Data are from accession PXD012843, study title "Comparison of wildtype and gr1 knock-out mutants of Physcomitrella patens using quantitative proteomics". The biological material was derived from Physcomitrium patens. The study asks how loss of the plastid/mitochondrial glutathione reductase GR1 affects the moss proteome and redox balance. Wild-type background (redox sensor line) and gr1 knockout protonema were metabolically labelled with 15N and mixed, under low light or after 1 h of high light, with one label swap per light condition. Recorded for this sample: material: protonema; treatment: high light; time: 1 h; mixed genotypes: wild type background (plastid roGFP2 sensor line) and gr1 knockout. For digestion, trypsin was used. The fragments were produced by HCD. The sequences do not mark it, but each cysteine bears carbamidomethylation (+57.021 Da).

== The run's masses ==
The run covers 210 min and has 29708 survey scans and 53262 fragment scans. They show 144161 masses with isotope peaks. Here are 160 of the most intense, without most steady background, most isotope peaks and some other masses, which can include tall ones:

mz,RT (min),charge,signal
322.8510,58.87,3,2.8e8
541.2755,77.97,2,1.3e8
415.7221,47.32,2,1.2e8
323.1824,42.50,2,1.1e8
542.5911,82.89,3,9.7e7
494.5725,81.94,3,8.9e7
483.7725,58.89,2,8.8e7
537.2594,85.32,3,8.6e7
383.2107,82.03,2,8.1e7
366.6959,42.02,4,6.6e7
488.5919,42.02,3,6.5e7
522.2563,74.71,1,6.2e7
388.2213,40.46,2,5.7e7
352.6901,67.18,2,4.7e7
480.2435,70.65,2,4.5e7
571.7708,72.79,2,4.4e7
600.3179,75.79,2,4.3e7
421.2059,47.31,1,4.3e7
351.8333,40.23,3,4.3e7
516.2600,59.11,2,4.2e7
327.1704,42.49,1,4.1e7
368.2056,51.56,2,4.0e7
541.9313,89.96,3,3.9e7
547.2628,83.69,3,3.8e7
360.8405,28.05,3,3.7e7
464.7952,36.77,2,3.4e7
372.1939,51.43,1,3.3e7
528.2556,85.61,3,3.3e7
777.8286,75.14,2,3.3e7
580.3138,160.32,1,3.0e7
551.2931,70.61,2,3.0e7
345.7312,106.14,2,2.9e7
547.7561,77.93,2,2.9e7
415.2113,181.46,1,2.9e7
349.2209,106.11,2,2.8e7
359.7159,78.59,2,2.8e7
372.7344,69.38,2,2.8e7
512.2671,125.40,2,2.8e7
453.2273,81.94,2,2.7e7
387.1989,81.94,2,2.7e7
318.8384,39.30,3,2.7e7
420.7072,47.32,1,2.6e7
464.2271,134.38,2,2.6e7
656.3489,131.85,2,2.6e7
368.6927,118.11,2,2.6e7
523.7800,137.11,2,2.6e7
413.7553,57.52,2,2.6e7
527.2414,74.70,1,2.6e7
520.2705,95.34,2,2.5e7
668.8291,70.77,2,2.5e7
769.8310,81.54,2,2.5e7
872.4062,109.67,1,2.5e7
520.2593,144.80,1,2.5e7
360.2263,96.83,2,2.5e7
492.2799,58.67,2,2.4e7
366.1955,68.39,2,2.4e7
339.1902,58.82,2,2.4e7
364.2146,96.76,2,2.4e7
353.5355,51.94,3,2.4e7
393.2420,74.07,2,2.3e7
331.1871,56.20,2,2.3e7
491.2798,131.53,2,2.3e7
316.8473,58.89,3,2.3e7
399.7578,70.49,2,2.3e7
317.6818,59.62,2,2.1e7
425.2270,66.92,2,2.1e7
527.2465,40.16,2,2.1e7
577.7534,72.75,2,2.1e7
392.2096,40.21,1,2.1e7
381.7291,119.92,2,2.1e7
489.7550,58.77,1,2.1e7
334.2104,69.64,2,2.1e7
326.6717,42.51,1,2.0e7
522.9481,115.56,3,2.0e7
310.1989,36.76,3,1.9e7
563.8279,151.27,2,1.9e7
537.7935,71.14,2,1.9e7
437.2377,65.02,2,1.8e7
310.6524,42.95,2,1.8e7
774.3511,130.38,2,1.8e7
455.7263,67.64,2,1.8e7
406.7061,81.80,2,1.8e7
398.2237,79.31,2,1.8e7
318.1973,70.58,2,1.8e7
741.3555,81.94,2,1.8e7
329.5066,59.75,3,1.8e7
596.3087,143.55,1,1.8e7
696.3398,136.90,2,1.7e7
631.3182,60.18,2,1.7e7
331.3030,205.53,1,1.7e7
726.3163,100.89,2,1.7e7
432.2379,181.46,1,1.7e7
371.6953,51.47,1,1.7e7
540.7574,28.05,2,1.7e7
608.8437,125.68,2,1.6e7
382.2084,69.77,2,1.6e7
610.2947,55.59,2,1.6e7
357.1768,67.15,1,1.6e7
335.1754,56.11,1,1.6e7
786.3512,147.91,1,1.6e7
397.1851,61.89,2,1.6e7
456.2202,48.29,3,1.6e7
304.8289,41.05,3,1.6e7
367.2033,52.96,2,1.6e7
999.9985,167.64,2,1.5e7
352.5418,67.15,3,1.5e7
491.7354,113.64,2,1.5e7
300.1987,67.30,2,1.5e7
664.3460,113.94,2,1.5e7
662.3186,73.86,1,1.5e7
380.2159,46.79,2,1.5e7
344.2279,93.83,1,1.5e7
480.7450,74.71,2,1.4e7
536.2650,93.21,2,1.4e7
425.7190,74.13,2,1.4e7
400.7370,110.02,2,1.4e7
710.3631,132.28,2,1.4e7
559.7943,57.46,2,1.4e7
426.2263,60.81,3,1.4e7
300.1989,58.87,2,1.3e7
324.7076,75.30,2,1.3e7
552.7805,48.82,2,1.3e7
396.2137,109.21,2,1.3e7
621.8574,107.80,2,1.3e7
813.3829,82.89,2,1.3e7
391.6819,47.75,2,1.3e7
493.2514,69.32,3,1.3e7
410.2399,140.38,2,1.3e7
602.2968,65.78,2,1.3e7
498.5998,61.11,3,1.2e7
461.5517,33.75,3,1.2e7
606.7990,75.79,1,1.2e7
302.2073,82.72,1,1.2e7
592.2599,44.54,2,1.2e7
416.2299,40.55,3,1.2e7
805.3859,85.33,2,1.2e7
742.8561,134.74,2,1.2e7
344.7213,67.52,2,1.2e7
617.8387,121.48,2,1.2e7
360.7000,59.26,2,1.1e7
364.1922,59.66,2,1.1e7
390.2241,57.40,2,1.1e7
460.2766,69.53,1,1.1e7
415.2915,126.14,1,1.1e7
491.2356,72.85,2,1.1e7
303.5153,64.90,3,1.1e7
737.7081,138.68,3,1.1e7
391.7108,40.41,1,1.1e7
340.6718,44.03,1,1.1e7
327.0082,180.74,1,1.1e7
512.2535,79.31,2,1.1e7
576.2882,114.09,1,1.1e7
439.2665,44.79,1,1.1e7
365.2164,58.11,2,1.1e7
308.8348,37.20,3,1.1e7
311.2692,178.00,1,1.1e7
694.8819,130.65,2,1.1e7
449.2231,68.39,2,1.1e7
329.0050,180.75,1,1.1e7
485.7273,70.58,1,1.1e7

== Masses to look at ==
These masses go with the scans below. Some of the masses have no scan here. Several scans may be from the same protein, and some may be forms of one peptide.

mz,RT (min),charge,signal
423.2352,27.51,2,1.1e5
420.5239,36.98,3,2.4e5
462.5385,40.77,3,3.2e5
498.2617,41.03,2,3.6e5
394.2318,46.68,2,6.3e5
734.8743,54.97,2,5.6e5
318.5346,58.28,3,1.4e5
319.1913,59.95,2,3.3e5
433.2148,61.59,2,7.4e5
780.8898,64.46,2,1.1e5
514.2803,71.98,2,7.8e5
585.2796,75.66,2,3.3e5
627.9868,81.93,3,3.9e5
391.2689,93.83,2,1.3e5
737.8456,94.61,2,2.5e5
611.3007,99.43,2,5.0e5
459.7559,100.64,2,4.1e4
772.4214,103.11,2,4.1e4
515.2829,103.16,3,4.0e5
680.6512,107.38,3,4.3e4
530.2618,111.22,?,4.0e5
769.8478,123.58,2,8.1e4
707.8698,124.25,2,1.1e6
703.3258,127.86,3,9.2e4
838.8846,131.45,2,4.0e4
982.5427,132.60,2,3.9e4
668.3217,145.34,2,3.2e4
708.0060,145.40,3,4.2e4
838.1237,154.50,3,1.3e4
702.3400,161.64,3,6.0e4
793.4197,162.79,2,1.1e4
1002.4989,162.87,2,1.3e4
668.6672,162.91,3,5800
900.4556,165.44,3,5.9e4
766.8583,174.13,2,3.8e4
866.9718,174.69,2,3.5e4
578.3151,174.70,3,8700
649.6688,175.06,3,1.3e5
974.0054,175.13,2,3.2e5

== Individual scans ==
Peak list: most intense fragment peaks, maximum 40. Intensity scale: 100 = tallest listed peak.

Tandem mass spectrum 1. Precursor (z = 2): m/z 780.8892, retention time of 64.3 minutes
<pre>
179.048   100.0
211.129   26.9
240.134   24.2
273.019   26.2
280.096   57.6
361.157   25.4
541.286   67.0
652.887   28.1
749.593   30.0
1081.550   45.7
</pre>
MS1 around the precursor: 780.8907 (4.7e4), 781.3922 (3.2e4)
Peak assignments: 179.048 is y1; 280.096 is y2; 1081.550 is b9; 541.286 is b9^2; 240.134 is b2-H2O
Best candidate: EKRPVNEEVISTC, probable

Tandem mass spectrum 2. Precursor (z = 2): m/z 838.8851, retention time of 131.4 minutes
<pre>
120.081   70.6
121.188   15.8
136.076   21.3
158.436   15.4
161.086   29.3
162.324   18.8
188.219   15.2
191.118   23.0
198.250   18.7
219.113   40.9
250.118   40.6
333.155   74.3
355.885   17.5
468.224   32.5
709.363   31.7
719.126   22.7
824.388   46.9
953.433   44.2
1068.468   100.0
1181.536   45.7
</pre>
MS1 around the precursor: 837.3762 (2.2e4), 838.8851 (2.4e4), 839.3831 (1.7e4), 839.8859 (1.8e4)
Peak assignments: 709.363 is y6; 824.388 is y7; 953.433 is y8; 1068.468 is y9; 1181.536 is y10; 219.113 is b2; 333.155 is b3; 191.118 is a2; 120.081 is immonium F; 136.076 is immonium Y
Best candidate: FANYIDEN(deam)GNYSIR, confident

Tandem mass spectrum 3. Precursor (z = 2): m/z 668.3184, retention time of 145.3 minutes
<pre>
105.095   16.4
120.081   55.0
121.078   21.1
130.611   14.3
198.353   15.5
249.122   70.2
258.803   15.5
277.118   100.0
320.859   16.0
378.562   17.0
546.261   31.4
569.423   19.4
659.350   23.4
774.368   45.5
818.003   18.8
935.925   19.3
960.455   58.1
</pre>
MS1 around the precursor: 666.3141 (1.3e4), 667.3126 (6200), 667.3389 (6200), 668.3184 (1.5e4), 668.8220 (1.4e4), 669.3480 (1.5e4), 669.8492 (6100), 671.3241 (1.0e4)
Peak assignments: 546.261 is y5; 659.350 is y6; 774.368 is y7; 960.455 is y8; 277.118 is b2; 249.122 is a2; 120.081 is immonium F
Best candidate: FEVWDLGGQER, confident

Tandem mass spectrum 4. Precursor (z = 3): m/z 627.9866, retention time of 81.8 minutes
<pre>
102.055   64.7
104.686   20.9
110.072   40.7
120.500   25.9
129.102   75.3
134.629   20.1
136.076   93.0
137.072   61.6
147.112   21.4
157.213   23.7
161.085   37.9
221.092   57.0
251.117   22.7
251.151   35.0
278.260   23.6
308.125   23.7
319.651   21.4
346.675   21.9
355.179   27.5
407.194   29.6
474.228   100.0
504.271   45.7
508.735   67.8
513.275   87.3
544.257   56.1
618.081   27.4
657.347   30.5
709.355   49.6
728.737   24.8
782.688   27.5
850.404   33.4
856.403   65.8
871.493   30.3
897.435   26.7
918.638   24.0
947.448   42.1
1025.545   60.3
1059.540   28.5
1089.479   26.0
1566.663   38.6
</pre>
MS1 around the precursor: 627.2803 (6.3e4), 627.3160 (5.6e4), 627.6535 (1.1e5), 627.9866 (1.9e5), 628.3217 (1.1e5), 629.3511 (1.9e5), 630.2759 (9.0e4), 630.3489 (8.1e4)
Peak assignments: 147.112 is y1; 407.194 is y3; 544.257 is y4; 657.347 is y5; 1025.545 is y9; 513.275 is y9^2; 856.403 is b8; 129.102 is y1-H2O; 504.271 is y9-H2O^2; 709.355 is b7-H2O; 355.179 is b7-H2O^2; 102.055 is immonium E; 110.072 is immonium H
Best candidate: KAEEPATEPGTIIHMEK via the M+1 peak, probable

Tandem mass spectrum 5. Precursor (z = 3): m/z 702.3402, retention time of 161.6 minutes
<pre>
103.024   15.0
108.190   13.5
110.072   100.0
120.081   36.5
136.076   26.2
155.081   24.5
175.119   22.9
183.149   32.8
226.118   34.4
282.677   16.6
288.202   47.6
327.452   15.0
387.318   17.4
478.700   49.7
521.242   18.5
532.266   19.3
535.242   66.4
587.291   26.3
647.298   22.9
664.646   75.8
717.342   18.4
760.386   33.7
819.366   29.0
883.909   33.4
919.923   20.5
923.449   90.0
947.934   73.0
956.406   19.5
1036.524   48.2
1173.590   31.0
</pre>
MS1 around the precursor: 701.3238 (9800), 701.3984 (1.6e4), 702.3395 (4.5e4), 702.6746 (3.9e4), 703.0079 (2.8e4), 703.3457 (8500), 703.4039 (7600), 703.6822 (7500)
Peak assignments: 175.119 is y1; 288.202 is y2; 532.266 is y4; 647.298 is y5; 760.386 is y6; 923.449 is y7; 1036.524 is y8; 1173.590 is y9; 587.291 is y9^2; 717.342 is y11^2; 883.909 is y14^2; 947.934 is y16^2; 664.646 is y17^3; 535.242 is b10^2; 183.149 is a2; 155.081 is PG internal; 226.118 is PGA internal; 110.072 is immonium H; 120.081 is immonium F; 136.076 is immonium Y
Best candidate: LPGAEGFMEHLYLDDEIR, confident

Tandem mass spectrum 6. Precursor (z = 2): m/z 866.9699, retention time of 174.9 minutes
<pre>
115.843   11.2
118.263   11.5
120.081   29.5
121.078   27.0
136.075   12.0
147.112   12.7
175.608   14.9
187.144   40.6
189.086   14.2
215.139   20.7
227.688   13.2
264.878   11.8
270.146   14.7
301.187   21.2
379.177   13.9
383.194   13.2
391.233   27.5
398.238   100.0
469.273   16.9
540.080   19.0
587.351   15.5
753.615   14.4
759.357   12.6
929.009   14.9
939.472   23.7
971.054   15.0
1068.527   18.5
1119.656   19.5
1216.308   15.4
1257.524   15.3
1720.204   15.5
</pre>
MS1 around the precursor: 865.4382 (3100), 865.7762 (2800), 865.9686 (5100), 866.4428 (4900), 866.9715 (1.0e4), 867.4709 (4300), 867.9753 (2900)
Peak assignments: 147.112 is y1; 301.187 is y3; 398.238 is y4; 469.273 is y5; 215.139 is b2; 187.144 is a2; 120.081 is immonium F; 136.075 is immonium Y
Best candidate: TLGDNYFALVGLAPPGK, probable

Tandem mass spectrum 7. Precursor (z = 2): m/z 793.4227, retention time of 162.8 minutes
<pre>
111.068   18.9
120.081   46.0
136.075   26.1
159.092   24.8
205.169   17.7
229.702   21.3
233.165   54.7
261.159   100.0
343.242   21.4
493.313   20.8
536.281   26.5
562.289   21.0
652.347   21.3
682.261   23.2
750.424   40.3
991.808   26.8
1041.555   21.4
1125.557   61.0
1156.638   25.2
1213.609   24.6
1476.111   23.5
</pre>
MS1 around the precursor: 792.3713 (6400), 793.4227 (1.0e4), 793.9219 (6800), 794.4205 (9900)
Peak assignments: 536.281 is y4; 750.424 is y6; 1125.557 is y9; 261.159 is b2; 233.165 is a2; 120.081 is immonium F; 136.075 is immonium Y
Best candidate: LFLSPYDLTPTYR, probable

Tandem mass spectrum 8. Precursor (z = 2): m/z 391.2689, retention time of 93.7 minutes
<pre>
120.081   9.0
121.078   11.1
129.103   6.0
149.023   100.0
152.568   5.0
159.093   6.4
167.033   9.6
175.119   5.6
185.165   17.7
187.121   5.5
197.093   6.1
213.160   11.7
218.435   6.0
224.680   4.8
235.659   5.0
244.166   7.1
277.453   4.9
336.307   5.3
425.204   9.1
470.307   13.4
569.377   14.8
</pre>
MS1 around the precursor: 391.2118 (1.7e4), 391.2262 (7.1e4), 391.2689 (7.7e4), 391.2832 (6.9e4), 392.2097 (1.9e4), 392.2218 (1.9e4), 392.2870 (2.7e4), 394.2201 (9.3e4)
Peak assignments: 175.119 is y1; 470.307 is y4; 235.659 is y4^2; 569.377 is y5; 213.160 is b2; 185.165 is a2
Best candidate: VIVPVVR, possible

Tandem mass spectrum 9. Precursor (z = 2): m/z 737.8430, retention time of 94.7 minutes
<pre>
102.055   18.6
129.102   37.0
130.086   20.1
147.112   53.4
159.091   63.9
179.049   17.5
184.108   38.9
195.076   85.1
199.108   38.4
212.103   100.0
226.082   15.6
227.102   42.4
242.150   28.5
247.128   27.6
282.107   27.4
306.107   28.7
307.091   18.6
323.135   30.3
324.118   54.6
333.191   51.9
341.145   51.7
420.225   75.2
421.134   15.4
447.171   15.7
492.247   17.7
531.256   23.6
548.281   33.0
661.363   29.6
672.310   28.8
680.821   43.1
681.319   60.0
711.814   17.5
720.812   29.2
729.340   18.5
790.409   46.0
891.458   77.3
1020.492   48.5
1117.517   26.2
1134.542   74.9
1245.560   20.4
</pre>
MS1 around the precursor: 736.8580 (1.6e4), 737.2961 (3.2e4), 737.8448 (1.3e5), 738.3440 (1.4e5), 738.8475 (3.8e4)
Peak assignments: 147.112 is y1; 333.191 is y2; 420.225 is y3; 548.281 is y4; 661.363 is y5; 790.409 is y6; 891.458 is y7; 1020.492 is y8; 1134.542 is y9; 680.821 is y11^2; 212.103 is b2; 341.145 is b3; 129.102 is y1-H2O; 130.086 is y1-NH3; 531.256 is y4-NH3; 1117.517 is y9-NH3; 1245.560 is y10-H2O; 672.310 is y11-NH3^2; 195.076 is b2-NH3; 323.135 is b3-H2O; 324.118 is b3-NH3; 184.108 is a2; 199.108 is PE-CO internal; 227.102 is PE internal; 242.150 is LQ internal; 102.055 is immonium E; 159.091 is immonium W; 681.319 is y11^2 13C
Best candidate: NPENETELQSWK, confident

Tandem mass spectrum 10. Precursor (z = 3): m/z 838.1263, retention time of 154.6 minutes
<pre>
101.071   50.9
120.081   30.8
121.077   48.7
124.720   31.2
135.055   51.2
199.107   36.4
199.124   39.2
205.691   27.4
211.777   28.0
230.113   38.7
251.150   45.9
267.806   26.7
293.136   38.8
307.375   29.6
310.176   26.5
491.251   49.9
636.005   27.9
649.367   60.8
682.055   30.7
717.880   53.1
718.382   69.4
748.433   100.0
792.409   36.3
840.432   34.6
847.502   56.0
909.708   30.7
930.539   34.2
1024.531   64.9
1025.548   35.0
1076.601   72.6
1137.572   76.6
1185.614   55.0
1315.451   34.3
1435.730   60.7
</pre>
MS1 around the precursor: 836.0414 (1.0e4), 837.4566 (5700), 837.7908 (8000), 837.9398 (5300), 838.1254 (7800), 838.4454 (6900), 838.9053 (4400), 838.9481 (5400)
Peak assignments: 310.176 is y2; 1137.572 is y10; 717.880 is y13^2; 251.150 is b2; 649.367 is b6; 748.433 is b7; 847.502 is b8; 1076.601 is b10; 930.539 is b9-H2O; 101.071 is immonium Q; 718.382 is y13^2 13C
Best candidate: LHLGEVVVTQPTVGSNVEELVYK via the M+2 peak, probable

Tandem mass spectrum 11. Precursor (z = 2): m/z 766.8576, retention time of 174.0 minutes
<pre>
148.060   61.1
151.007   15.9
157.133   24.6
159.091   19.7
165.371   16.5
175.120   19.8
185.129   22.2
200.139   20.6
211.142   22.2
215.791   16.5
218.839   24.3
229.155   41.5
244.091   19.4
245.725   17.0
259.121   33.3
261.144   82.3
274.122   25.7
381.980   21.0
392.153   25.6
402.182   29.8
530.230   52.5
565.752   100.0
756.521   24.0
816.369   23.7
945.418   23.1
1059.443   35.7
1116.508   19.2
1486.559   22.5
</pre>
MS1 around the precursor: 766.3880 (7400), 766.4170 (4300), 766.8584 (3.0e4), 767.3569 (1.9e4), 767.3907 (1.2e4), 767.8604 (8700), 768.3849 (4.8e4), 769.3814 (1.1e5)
Peak assignments: 148.060 is y1; 261.144 is y2; 274.122 is b2; 402.182 is b3; 816.369 is b6; 945.418 is b7; 159.091 is immonium W
Best candidate: CLQLDWENAAALE, confident

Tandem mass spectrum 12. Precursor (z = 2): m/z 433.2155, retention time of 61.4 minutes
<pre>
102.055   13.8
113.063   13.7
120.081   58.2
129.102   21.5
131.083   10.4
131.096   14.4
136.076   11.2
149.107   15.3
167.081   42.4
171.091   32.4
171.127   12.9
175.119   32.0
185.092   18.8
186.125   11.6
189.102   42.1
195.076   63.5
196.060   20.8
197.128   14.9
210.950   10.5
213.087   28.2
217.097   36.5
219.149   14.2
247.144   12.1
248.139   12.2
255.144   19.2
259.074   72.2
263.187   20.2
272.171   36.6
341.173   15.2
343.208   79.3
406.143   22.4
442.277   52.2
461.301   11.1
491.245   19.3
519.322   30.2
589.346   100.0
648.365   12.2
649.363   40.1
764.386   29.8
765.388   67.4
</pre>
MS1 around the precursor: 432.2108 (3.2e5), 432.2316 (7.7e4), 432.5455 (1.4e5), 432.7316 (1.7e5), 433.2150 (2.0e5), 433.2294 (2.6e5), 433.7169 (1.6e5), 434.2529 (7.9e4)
Peak assignments: 175.119 is y1; 272.171 is y2; 343.208 is y3; 442.277 is y4; 589.346 is y5; 255.144 is y2-NH3; 213.087 is b2-CH4SO; 259.074 is b2-H2O; 406.143 is b3-H2O; 102.055 is a1; 219.149 is FV-CO internal; 247.144 is FV internal; 120.081 is immonium F
Best candidate: EM(ox)FVAPR, confident

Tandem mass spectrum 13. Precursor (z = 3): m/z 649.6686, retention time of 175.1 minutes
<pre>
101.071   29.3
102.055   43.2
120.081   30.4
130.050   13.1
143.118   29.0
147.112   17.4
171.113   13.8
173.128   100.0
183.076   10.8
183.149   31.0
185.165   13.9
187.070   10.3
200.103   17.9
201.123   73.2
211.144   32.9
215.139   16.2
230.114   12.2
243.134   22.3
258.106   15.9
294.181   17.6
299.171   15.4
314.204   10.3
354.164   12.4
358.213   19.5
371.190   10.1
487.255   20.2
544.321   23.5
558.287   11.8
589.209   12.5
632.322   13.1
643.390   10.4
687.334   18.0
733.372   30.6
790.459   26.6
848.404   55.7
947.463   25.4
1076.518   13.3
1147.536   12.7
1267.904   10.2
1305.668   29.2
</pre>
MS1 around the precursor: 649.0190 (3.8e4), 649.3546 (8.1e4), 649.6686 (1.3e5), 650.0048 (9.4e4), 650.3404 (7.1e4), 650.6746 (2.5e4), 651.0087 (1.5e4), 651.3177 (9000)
Peak assignments: 147.112 is y1; 632.322 is y5; 733.372 is y6; 848.404 is y7; 947.463 is y8; 1076.518 is y9; 1147.536 is y10; 201.123 is b2; 314.204 is b3; 173.128 is a2; 183.149 is LP-CO internal; 211.144 is LP internal; 215.139 is EL-CO internal; 243.134 is EL internal; 358.213 is PLF internal; 487.255 is PLFE internal; 558.287 is PLFEA internal; 687.334 is PLFEAE internal; 102.055 is immonium E; 120.081 is immonium F
Best candidate: SILPLFEAEVDTENELK, confident

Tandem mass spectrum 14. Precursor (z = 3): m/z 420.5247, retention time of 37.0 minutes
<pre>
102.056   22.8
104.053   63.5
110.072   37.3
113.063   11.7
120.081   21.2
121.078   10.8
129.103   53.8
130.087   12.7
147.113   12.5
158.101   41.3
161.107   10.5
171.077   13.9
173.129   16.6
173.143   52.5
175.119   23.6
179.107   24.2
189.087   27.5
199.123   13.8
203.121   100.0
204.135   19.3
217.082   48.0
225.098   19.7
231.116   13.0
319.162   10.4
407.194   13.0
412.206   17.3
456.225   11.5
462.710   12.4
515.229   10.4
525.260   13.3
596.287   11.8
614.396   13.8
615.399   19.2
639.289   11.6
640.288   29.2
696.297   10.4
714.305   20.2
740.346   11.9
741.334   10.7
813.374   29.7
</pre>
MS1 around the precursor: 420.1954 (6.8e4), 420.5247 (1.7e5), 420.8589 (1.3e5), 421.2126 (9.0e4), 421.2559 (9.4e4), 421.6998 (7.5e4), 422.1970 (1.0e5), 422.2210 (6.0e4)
Peak assignments: 147.113 is y1; 204.135 is y2; 319.162 is y3; 456.225 is y4; 714.305 is y6; 813.374 is y7; 407.194 is y7^2; 515.229 is y9^2; 231.116 is b2; 129.103 is y1-H2O; 130.087 is y1-NH3; 696.297 is y6-H2O; 462.710 is y8-H2O^2; 203.121 is a2; 189.087 is SE-CO internal; 217.082 is SE internal; 102.056 is immonium E; 104.053 is immonium M; 110.072 is immonium H
Best candidate: MVSEVEEHDGK, confident

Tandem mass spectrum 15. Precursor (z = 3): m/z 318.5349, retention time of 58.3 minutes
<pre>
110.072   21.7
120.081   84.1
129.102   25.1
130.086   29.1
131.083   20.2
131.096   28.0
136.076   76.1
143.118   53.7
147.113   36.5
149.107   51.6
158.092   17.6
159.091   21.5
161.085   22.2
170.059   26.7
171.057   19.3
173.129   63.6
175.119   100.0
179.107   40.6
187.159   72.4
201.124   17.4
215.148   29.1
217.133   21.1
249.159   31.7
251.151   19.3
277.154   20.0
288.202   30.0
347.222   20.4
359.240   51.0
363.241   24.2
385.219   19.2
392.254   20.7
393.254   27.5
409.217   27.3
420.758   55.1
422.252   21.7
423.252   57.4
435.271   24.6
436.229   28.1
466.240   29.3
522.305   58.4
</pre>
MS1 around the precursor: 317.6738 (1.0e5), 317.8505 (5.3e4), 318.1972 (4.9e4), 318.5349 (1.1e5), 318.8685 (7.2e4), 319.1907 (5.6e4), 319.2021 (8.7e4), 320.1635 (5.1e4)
Peak assignments: 175.119 is y1; 363.241 is y6^2; 420.758 is y7^2; 385.219 is b3; 158.092 is y1-NH3; 201.124 is a2
Best candidate: IDRVPVVR, likely

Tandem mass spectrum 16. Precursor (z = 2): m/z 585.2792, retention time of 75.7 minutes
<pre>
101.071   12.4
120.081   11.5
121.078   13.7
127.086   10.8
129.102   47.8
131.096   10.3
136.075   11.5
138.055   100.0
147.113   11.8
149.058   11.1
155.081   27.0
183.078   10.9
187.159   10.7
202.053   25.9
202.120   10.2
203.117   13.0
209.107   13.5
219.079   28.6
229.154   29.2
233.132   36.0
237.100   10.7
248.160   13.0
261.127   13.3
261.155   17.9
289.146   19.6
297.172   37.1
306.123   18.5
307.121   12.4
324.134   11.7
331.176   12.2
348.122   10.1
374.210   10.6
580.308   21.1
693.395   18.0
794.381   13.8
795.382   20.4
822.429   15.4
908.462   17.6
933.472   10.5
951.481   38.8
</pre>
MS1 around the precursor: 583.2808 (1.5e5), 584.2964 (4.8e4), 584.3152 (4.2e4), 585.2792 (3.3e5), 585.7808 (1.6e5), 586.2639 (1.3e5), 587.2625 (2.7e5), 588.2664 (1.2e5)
Peak assignments: 147.113 is y1; 248.160 is y2; 580.308 is y5; 693.395 is y6; 822.429 is y7; 951.481 is y8; 219.079 is b2; 348.122 is b3; 129.102 is y1-H2O; 933.472 is y8-H2O; 155.081 is b2-CH4SO; 101.071 is immonium Q; 120.081 is immonium F
Best candidate: AM(ox)EEIFGQTK, confident

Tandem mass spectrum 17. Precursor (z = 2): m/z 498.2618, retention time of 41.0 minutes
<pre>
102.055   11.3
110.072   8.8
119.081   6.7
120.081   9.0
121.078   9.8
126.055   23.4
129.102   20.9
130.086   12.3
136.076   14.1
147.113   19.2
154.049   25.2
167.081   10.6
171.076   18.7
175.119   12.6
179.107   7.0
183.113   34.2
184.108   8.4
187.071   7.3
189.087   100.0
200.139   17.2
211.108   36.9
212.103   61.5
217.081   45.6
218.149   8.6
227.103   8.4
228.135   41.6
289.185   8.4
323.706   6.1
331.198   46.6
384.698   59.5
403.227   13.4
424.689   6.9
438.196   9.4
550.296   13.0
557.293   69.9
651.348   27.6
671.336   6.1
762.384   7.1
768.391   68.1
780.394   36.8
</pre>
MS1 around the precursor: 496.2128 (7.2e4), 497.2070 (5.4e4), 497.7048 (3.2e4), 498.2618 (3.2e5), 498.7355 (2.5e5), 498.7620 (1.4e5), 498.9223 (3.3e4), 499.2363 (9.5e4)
Peak assignments: 147.113 is y1; 331.198 is y3; 557.293 is y5; 671.336 is y6; 768.391 is y7; 384.698 is y7^2; 228.135 is b2; 762.384 is b7; 129.102 is y1-H2O; 130.086 is y1-NH3; 211.108 is b2-NH3; 200.139 is a2; 184.108 is NP-CO internal; 212.103 is NP internal; 227.103 is PE internal; 438.196 is PNPE internal; 102.055 is immonium E
Best candidate: LNPNPEPSK, confident
Probably co-isolated: SEETFNAAK (2+), giving 217.081 is b2; 218.149 is y2; 289.185 is y3; 403.227 is y4; 550.296 is y5; 651.348 is y6; 780.394 is y7

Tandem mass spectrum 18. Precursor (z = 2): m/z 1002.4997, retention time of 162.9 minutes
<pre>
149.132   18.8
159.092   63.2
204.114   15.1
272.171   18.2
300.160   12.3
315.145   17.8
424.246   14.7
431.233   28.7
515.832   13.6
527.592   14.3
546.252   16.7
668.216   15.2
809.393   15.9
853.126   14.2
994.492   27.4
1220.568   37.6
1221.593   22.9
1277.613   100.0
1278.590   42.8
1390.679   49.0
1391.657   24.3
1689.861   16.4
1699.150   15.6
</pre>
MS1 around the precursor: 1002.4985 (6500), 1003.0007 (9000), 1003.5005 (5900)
Peak assignments: 431.233 is y4; 546.252 is y5; 994.492 is y9; 1220.568 is y11; 1277.613 is y12; 1390.679 is y13; 1689.861 is y16; 315.145 is b2; 159.092 is immonium W
Best candidate: WQGELLGPESLTFDAQGR, probable

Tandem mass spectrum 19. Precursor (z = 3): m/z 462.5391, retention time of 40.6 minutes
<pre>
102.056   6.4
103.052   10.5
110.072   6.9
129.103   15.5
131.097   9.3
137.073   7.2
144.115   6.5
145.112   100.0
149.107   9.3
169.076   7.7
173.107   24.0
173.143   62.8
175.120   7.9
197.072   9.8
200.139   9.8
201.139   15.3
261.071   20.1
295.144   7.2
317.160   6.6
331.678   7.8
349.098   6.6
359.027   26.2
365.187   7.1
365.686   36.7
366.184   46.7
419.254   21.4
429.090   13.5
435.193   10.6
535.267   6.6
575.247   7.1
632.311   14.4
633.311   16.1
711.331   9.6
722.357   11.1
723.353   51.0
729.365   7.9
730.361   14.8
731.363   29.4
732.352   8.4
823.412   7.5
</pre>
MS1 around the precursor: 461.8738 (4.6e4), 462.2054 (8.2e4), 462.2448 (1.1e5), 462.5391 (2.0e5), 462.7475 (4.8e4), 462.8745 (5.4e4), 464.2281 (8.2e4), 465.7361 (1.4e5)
Peak assignments: -
Best candidate: none found

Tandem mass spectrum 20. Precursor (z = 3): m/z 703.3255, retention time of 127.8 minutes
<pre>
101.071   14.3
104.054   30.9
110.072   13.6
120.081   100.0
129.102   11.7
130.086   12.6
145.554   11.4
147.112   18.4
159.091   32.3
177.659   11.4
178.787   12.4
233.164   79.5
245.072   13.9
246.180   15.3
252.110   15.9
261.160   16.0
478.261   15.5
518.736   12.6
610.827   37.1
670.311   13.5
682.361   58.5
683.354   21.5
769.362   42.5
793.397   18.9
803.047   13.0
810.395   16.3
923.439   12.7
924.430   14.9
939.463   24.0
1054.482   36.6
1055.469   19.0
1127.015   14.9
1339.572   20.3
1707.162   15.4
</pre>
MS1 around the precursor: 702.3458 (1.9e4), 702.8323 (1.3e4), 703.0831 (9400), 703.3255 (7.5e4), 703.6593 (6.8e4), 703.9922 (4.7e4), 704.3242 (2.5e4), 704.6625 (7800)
Peak assignments: 147.112 is y1; 246.180 is y2; 478.261 is y4; 682.361 is y6; 939.463 is y8; 670.311 is y12^2; 261.160 is b2; 769.362 is b6; 923.439 is b8; 1054.482 is b9; 129.102 is y1-H2O; 130.086 is y1-NH3; 793.397 is y7-NH3; 518.736 is b9-H2O^2; 233.164 is a2; 252.110 is HN internal; 101.071 is immonium Q; 104.054 is immonium M; 110.072 is immonium H; 120.081 is immonium F
Best candidate: LFQEHNPGMDEQGFMTVK, confident

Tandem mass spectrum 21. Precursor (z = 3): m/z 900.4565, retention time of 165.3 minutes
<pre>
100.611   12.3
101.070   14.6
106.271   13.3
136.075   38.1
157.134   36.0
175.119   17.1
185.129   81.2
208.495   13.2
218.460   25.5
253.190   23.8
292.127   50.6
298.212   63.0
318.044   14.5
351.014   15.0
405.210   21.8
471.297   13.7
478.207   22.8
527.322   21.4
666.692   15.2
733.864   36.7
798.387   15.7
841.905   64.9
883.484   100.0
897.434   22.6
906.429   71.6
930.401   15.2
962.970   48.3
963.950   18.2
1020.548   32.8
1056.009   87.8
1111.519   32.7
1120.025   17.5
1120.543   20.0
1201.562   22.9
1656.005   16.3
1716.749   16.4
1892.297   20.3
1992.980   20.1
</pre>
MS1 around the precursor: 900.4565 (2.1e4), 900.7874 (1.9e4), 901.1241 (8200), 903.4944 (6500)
Peak assignments: 175.119 is y1; 527.322 is y5; 883.484 is y8; 1020.548 is y9; 733.864 is y13^2; 798.387 is y14^2; 841.905 is y15^2; 906.429 is y16^2; 962.970 is y17^2; 1056.009 is y18^2; 1120.025 is y19^2; 1201.562 is y20^2; 185.129 is b2; 298.212 is b3; 897.434 is y16-H2O^2; 1111.519 is y19-NH3^2; 157.134 is a2; 292.127 is YQ internal; 405.210 is IYQ internal; 478.207 is YQW internal; 101.070 is immonium Q; 136.075 is immonium Y
Best candidate: AIIYQWIESEGQNFHPCVGPVVR, confident

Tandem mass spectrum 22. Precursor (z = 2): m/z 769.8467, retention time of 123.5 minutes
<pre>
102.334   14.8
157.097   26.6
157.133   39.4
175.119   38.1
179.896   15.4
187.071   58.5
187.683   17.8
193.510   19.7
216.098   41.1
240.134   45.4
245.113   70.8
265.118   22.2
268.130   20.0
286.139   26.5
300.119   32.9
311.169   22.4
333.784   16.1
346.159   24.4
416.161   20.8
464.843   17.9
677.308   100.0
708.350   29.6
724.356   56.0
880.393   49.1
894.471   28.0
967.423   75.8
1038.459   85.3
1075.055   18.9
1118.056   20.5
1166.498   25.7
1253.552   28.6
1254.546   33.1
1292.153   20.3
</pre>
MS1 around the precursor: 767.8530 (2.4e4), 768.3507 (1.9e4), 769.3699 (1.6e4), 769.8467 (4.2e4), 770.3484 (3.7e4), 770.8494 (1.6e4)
Peak assignments: 175.119 is y1; 708.350 is y5; 880.393 is y7; 967.423 is y8; 1038.459 is y9; 1253.552 is y11; 187.071 is b2; 286.139 is b3; 268.130 is b3-H2O; 216.098 is ASG internal; 1254.546 is y11 13C
Best candidate: EGVSQASGDFEAWR, confident

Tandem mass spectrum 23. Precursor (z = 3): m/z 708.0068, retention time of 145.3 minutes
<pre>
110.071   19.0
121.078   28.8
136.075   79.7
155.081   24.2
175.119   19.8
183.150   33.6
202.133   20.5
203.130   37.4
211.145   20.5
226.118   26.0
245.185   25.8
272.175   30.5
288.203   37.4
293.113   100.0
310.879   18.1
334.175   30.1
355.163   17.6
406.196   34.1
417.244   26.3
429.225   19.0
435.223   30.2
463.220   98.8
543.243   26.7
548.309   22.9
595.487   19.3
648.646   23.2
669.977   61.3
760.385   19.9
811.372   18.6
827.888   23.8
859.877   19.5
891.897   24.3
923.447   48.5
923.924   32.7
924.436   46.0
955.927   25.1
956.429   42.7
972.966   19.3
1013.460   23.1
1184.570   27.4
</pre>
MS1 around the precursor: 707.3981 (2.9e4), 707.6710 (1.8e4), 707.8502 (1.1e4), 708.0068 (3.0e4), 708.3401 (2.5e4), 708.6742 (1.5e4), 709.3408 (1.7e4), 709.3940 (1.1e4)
Peak assignments: 175.119 is y1; 288.203 is y2; 417.244 is y3; 760.385 is y6; 923.447 is y7; 891.897 is y14^2; 955.927 is y16^2; 669.977 is y17^3; 211.145 is b2; 543.243 is b10^2; 183.150 is a2; 226.118 is PGA internal; 355.163 is PGAE internal; 110.071 is immonium H; 136.075 is immonium Y; 956.429 is y16^2 13C
Best candidate: LPGAEGFM(ox)EHLYLDDEIR via the M+1 peak, probable

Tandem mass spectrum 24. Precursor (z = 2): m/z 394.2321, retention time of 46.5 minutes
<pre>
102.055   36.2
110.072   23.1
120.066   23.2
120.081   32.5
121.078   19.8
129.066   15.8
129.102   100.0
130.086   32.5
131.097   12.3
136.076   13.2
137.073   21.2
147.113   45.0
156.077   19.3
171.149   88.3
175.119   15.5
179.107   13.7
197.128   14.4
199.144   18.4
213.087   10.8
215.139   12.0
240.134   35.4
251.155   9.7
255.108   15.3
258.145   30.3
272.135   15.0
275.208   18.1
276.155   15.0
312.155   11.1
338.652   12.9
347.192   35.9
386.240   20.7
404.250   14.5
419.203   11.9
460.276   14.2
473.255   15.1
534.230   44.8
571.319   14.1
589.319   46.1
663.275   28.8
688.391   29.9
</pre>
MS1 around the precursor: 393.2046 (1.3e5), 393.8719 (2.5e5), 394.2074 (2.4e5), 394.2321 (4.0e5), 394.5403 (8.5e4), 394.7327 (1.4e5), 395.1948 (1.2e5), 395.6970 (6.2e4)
Peak assignments: 147.113 is y1; 276.155 is y2; 347.192 is y3; 460.276 is y4; 589.319 is y5; 688.391 is y6; 199.144 is b2; 129.102 is y1-H2O; 130.086 is y1-NH3; 258.145 is y2-H2O; 171.149 is a2; 102.055 is immonium E
Best candidate: VVEIAEK, confident
Probably co-isolated: DRFDEIEKK (3+), giving 272.135 is b2; 275.208 is y2; 404.250 is y3; 419.203 is b3; 534.230 is b4; 663.275 is b5

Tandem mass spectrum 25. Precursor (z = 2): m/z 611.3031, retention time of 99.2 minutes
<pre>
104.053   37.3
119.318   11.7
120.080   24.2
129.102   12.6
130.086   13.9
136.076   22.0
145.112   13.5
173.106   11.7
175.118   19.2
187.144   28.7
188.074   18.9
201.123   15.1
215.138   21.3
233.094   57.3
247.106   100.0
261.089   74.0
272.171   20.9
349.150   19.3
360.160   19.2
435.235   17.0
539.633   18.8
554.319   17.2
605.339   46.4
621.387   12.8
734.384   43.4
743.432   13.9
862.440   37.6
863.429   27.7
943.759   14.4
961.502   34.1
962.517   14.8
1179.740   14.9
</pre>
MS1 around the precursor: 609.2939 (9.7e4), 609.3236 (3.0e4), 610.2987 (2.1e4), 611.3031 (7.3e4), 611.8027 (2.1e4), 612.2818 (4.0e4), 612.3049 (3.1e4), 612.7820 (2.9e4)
Peak assignments: 175.118 is y1; 272.171 is y2; 435.235 is y3; 605.339 is y5; 734.384 is y6; 862.440 is y7; 961.502 is y8; 261.089 is b2; 360.160 is b3; 233.094 is a2; 104.053 is immonium M; 136.076 is immonium Y
Best candidate: MEVQEGIYPR, confident

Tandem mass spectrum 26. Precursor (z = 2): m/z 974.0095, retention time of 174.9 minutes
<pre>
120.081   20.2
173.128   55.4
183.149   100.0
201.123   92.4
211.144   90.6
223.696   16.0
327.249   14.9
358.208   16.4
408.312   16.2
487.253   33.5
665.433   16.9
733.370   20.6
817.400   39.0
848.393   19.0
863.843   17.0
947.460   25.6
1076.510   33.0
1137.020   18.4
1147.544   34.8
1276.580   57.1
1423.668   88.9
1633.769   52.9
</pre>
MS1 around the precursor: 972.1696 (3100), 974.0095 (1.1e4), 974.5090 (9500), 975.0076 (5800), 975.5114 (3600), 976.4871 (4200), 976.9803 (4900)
Same neutral mass as scan 13, at another charge and at about the same time. The peaks in common include that scan's b2, y6, y7, y8, y9 and y10.
Peak assignments: 733.370 is y6; 848.393 is y7; 947.460 is y8; 1076.510 is y9; 1147.544 is y10; 1276.580 is y11; 1423.668 is y12; 1633.769 is y14; 817.400 is y14^2; 201.123 is b2; 173.128 is a2; 183.149 is LP-CO internal; 211.144 is LP internal; 487.253 is PLFE internal; 120.081 is immonium F
Best candidate: SILPLFEAEVDTENELK, probable

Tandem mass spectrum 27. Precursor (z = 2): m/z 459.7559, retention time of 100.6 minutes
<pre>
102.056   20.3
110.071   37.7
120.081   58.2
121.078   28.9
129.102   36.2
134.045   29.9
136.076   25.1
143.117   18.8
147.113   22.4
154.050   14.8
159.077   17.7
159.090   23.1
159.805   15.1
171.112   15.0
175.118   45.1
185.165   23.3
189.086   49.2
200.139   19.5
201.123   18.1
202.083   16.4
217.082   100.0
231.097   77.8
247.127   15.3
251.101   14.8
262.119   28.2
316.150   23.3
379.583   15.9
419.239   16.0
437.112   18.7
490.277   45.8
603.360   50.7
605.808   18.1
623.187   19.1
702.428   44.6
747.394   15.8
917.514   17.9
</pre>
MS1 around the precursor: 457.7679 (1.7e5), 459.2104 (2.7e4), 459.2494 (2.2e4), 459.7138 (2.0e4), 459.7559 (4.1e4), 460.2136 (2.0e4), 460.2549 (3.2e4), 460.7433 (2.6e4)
Peak assignments: 175.118 is y1; 419.239 is y3; 490.277 is y4; 603.360 is y5; 702.428 is y6; 217.082 is b2; 316.150 is b3; 189.086 is a2; 102.056 is immonium E; 120.081 is immonium F
Best candidate: SEVIAPFR, confident

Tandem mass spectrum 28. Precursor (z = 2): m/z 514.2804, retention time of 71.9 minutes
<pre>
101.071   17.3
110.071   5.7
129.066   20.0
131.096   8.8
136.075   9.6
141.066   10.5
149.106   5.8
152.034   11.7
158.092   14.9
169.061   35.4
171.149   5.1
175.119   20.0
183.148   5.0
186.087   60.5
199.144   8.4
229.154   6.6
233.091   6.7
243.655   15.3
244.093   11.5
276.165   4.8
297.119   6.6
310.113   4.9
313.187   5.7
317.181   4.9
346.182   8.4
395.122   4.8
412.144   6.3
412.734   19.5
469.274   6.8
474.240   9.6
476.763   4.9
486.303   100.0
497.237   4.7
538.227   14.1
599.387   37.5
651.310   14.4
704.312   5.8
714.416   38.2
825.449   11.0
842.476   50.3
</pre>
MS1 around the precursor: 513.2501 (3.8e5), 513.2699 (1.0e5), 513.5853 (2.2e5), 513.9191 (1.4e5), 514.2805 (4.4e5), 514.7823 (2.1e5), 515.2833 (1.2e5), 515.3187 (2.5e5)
Peak assignments: 175.119 is y1; 276.165 is y2; 486.303 is y4; 243.655 is y4^2; 599.387 is y5; 714.416 is y6; 842.476 is y7; 186.087 is b2; 469.274 is y4-NH3; 825.449 is y7-NH3; 412.734 is y7-H2O^2; 476.763 is y8-H2O^2; 169.061 is b2-NH3; 297.119 is b3-NH3; 412.144 is b4-NH3; 158.092 is a2; 244.093 is QD internal; 101.071 is immonium Q
Best candidate: GQQDIPLTR, confident

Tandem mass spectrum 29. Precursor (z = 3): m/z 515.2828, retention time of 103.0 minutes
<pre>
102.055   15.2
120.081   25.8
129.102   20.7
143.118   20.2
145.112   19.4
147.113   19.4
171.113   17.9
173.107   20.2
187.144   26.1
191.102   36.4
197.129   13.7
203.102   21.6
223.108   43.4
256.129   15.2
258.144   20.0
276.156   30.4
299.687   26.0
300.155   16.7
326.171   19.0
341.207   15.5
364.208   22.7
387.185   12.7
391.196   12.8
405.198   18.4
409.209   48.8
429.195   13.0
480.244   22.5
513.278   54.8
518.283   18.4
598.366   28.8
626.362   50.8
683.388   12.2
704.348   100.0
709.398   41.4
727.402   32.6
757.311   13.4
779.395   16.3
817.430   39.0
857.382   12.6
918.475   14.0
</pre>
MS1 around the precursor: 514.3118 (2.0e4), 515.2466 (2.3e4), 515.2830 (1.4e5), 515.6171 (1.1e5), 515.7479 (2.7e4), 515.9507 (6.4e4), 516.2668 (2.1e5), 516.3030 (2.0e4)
Peak assignments: 147.113 is y1; 276.156 is y2; 405.198 is y3; 203.102 is y3^2; 518.283 is y4; 704.348 is y6; 817.430 is y7; 918.475 is y8; 513.278 is b4; 626.362 is b5; 364.208 is b6^2; 129.102 is y1-H2O; 258.144 is y2-H2O; 387.185 is y3-H2O; 709.398 is b6-H2O; 598.366 is a5; 143.118 is LG-CO internal; 171.113 is LG internal; 300.155 is LGE internal; 429.195 is GEIE internal; 102.055 is immonium E
Best candidate: IRENLTLGEIEEK, confident

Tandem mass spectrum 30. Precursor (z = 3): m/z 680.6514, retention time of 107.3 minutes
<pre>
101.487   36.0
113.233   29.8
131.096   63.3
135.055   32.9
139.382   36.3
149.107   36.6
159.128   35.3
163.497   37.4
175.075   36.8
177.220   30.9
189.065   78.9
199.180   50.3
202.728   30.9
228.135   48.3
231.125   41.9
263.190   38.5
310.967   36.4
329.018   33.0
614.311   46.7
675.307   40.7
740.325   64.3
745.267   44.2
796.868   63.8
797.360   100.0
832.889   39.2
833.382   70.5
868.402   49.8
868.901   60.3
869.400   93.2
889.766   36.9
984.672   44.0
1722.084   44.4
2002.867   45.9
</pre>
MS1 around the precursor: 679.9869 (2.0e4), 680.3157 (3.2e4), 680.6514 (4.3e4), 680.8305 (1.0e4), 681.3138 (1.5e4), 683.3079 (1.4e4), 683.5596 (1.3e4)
Peak assignments: -
Best candidate: no peptide assigned

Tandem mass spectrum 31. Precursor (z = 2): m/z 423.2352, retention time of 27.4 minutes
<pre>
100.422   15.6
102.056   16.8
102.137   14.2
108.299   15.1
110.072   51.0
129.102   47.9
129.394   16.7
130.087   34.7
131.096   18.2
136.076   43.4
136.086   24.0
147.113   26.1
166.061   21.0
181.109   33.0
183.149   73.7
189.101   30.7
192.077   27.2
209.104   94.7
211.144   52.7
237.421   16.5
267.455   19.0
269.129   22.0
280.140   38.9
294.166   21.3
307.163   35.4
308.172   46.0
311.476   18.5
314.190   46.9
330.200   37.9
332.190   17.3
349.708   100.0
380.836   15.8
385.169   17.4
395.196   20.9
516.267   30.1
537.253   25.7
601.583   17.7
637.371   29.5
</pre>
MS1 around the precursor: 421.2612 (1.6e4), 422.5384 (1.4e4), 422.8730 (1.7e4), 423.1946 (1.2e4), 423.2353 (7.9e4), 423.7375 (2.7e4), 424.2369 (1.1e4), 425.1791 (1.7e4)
Peak assignments: 330.200 is y3; 637.371 is y6; 209.104 is b2; 280.140 is b3; 516.267 is b5; 307.163 is b6^2; 102.056 is y1-H2O; 181.109 is a2; 308.172 is HAV internal; 110.072 is immonium H
Best candidate: AHAVHPIT, probable

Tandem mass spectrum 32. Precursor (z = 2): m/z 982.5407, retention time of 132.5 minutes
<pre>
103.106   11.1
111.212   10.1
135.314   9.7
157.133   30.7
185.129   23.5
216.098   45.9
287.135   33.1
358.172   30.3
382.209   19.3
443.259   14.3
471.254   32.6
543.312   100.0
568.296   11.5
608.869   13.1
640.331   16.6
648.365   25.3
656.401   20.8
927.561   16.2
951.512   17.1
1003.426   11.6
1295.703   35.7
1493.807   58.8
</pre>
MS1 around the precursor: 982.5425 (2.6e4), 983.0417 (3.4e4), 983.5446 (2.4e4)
Peak assignments: 543.312 is y5; 656.401 is y6; 927.561 is y9; 1295.703 is y13; 648.365 is y13^2; 1493.807 is y15; 185.129 is b2; 471.254 is b5; 382.209 is b4-H2O; 157.133 is a2; 443.259 is a5; 216.098 is SQ internal; 287.135 is SQA internal
Best candidate: AISQAPTPAAETAVIPVEAK, probable

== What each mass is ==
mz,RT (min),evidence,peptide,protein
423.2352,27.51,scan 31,AHAVHPIT,NADP-dependent oxidoreductase domain-containing protein (A9TGX3)
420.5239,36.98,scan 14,MVSEVEEHDGK,Strictosidine synthase conserved region domain-containing protein (A9S814)
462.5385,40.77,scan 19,not assigned,-
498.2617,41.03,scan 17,LNPNPEPSK,Plastid lipid-associated protein/fibrillin conserved domain-containing protein (A9RJA2)
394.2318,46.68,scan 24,VVEIAEK,NADP-dependent oxidoreductase domain-containing protein (A9TGX3)
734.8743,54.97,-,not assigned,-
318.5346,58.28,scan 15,IDRVPVVR (uncertain),"Uncharacterized protein (A0A7I4F0T9), if the peptide is right"
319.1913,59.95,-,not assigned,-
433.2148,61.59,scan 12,EM(ox)FVAPR,GSTF3
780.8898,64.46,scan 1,EKRPVNEEVISTC,GSTF3
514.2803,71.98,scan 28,GQQDIPLTR,ycf4
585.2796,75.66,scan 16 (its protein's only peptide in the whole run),AM(ox)EEIFGQTK,"ATP synthase subunit O, mitochondrial (A9SXC7) (rests on one peptide)"
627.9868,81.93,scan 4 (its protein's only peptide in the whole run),KAEEPATEPGTIIHMEK via the M+1 peak,Remorin C-terminal domain-containing protein (A0A2K1JUP7) (rests on one peptide)
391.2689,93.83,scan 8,VIVPVVR (only a guess),"Uncharacterized protein (A0A7I4F0T9), if the peptide is right"
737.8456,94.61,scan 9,NPENETELQSWK,Plastid lipid-associated protein/fibrillin conserved domain-containing protein (A9RJA2)
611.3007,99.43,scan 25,MEVQEGIYPR,ycf4
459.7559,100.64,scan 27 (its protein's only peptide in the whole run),SEVIAPFR,"Protein LOW PSII ACCUMULATION 1, chloroplastic (A0A2K1JPK1) (rests on one peptide)"
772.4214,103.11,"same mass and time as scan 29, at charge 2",IRENLTLGEIEEK,ycf4
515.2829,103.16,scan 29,IRENLTLGEIEEK,ycf4
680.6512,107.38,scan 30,not assigned,-
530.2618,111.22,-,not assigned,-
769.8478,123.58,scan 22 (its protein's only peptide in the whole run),EGVSQASGDFEAWR,Carboxymethylenebutenolidase homolog (A0A7I4A1N1) (rests on one peptide)
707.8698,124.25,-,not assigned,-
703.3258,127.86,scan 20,LFQEHNPGMDEQGFMTVK,Plastid lipid-associated protein/fibrillin conserved domain-containing protein (A9RJA2)
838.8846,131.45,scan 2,FANYIDEN(deam)GNYSIR,NADP-dependent oxidoreductase domain-containing protein (A9TGX3)
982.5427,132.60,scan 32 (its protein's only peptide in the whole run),AISQAPTPAAETAVIPVEAK,Remorin C-terminal domain-containing protein (A0A2K1JUP7) (rests on one peptide)
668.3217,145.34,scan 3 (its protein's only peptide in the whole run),FEVWDLGGQER,Uncharacterized protein (A9RBU4) (rests on one peptide)
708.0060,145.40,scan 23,LPGAEGFM(ox)EHLYLDDEIR via the M+1 peak,Plastid lipid-associated protein/fibrillin conserved domain-containing protein (A9RJA2)
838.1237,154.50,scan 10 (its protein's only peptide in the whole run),LHLGEVVVTQPTVGSNVEELVYK via the M+2 peak,Uncharacterized protein (A9RBU4) (rests on one peptide)
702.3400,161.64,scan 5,LPGAEGFMEHLYLDDEIR,Plastid lipid-associated protein/fibrillin conserved domain-containing protein (A9RJA2)
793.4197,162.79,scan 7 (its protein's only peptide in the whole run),LFLSPYDLTPTYR,Uncharacterized protein (A9TQ87) (rests on one peptide)
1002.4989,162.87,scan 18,WQGELLGPESLTFDAQGR,Strictosidine synthase conserved region domain-containing protein (A9S814)
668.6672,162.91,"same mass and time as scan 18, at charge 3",WQGELLGPESLTFDAQGR,Strictosidine synthase conserved region domain-containing protein (A9S814)
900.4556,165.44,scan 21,AIIYQWIESEGQNFHPCVGPVVR,GSTF3
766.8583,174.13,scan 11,CLQLDWENAAALE,GSTF3
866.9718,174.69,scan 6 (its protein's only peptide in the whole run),TLGDNYFALVGLAPPGK,Transmembrane protein (A0A2K1JRD5) (rests on one peptide)
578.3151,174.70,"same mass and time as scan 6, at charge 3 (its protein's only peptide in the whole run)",TLGDNYFALVGLAPPGK,Transmembrane protein (A0A2K1JRD5) (rests on one peptide)
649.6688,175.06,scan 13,SILPLFEAEVDTENELK,GSTF3
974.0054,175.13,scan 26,SILPLFEAEVDTENELK,GSTF3

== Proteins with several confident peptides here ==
- Scans 1, 11, 12, 13, 21 and 26: 5 peptides of glutathione transferase (GSTF3, A9RSP0). These scans cover residues 16-32, 97-139 and 210-222 of its 222 residues.
- Scans 2, 24 and 31: 3 peptides of NADP-dependent oxidoreductase domain-containing protein (LOC112274402, A9TGX3). These scans cover residues 87-100, 168-175 and 249-255 of its 341 residues.
- Scans 3 and 10: 2 peptides of Uncharacterized protein (LOC112279306, A9RBU4). These scans cover residues 37-59 and 63-73 of its 184 residues.
- Scans 4 and 32: 2 peptides of Remorin C-terminal domain-containing protein (LOC112288769, A0A2K1JUP7). These scans cover residues 31-67 of its 187 residues.
- Scans 5, 9, 17, 20 and 23: 4 peptides of Plastid lipid-associated protein/fibrillin conserved domain-containing protein (LOC112275294, A9RJA2). These scans cover residues 199-207, 323-334 and 336-371 of its 393 residues.
- Scans 14 and 18: 2 peptides of Strictosidine synthase conserved region domain-containing protein (LOC112280467, A9S814). These scans cover residues 66-83 and 367-377 of its 407 residues.
- Scans 25, 28 and 29: 3 peptides of Photosystem I assembly protein Ycf4 (ycf4, Q6YXR4). These scans cover residues 130-139 and 148-169 of its 184 residues.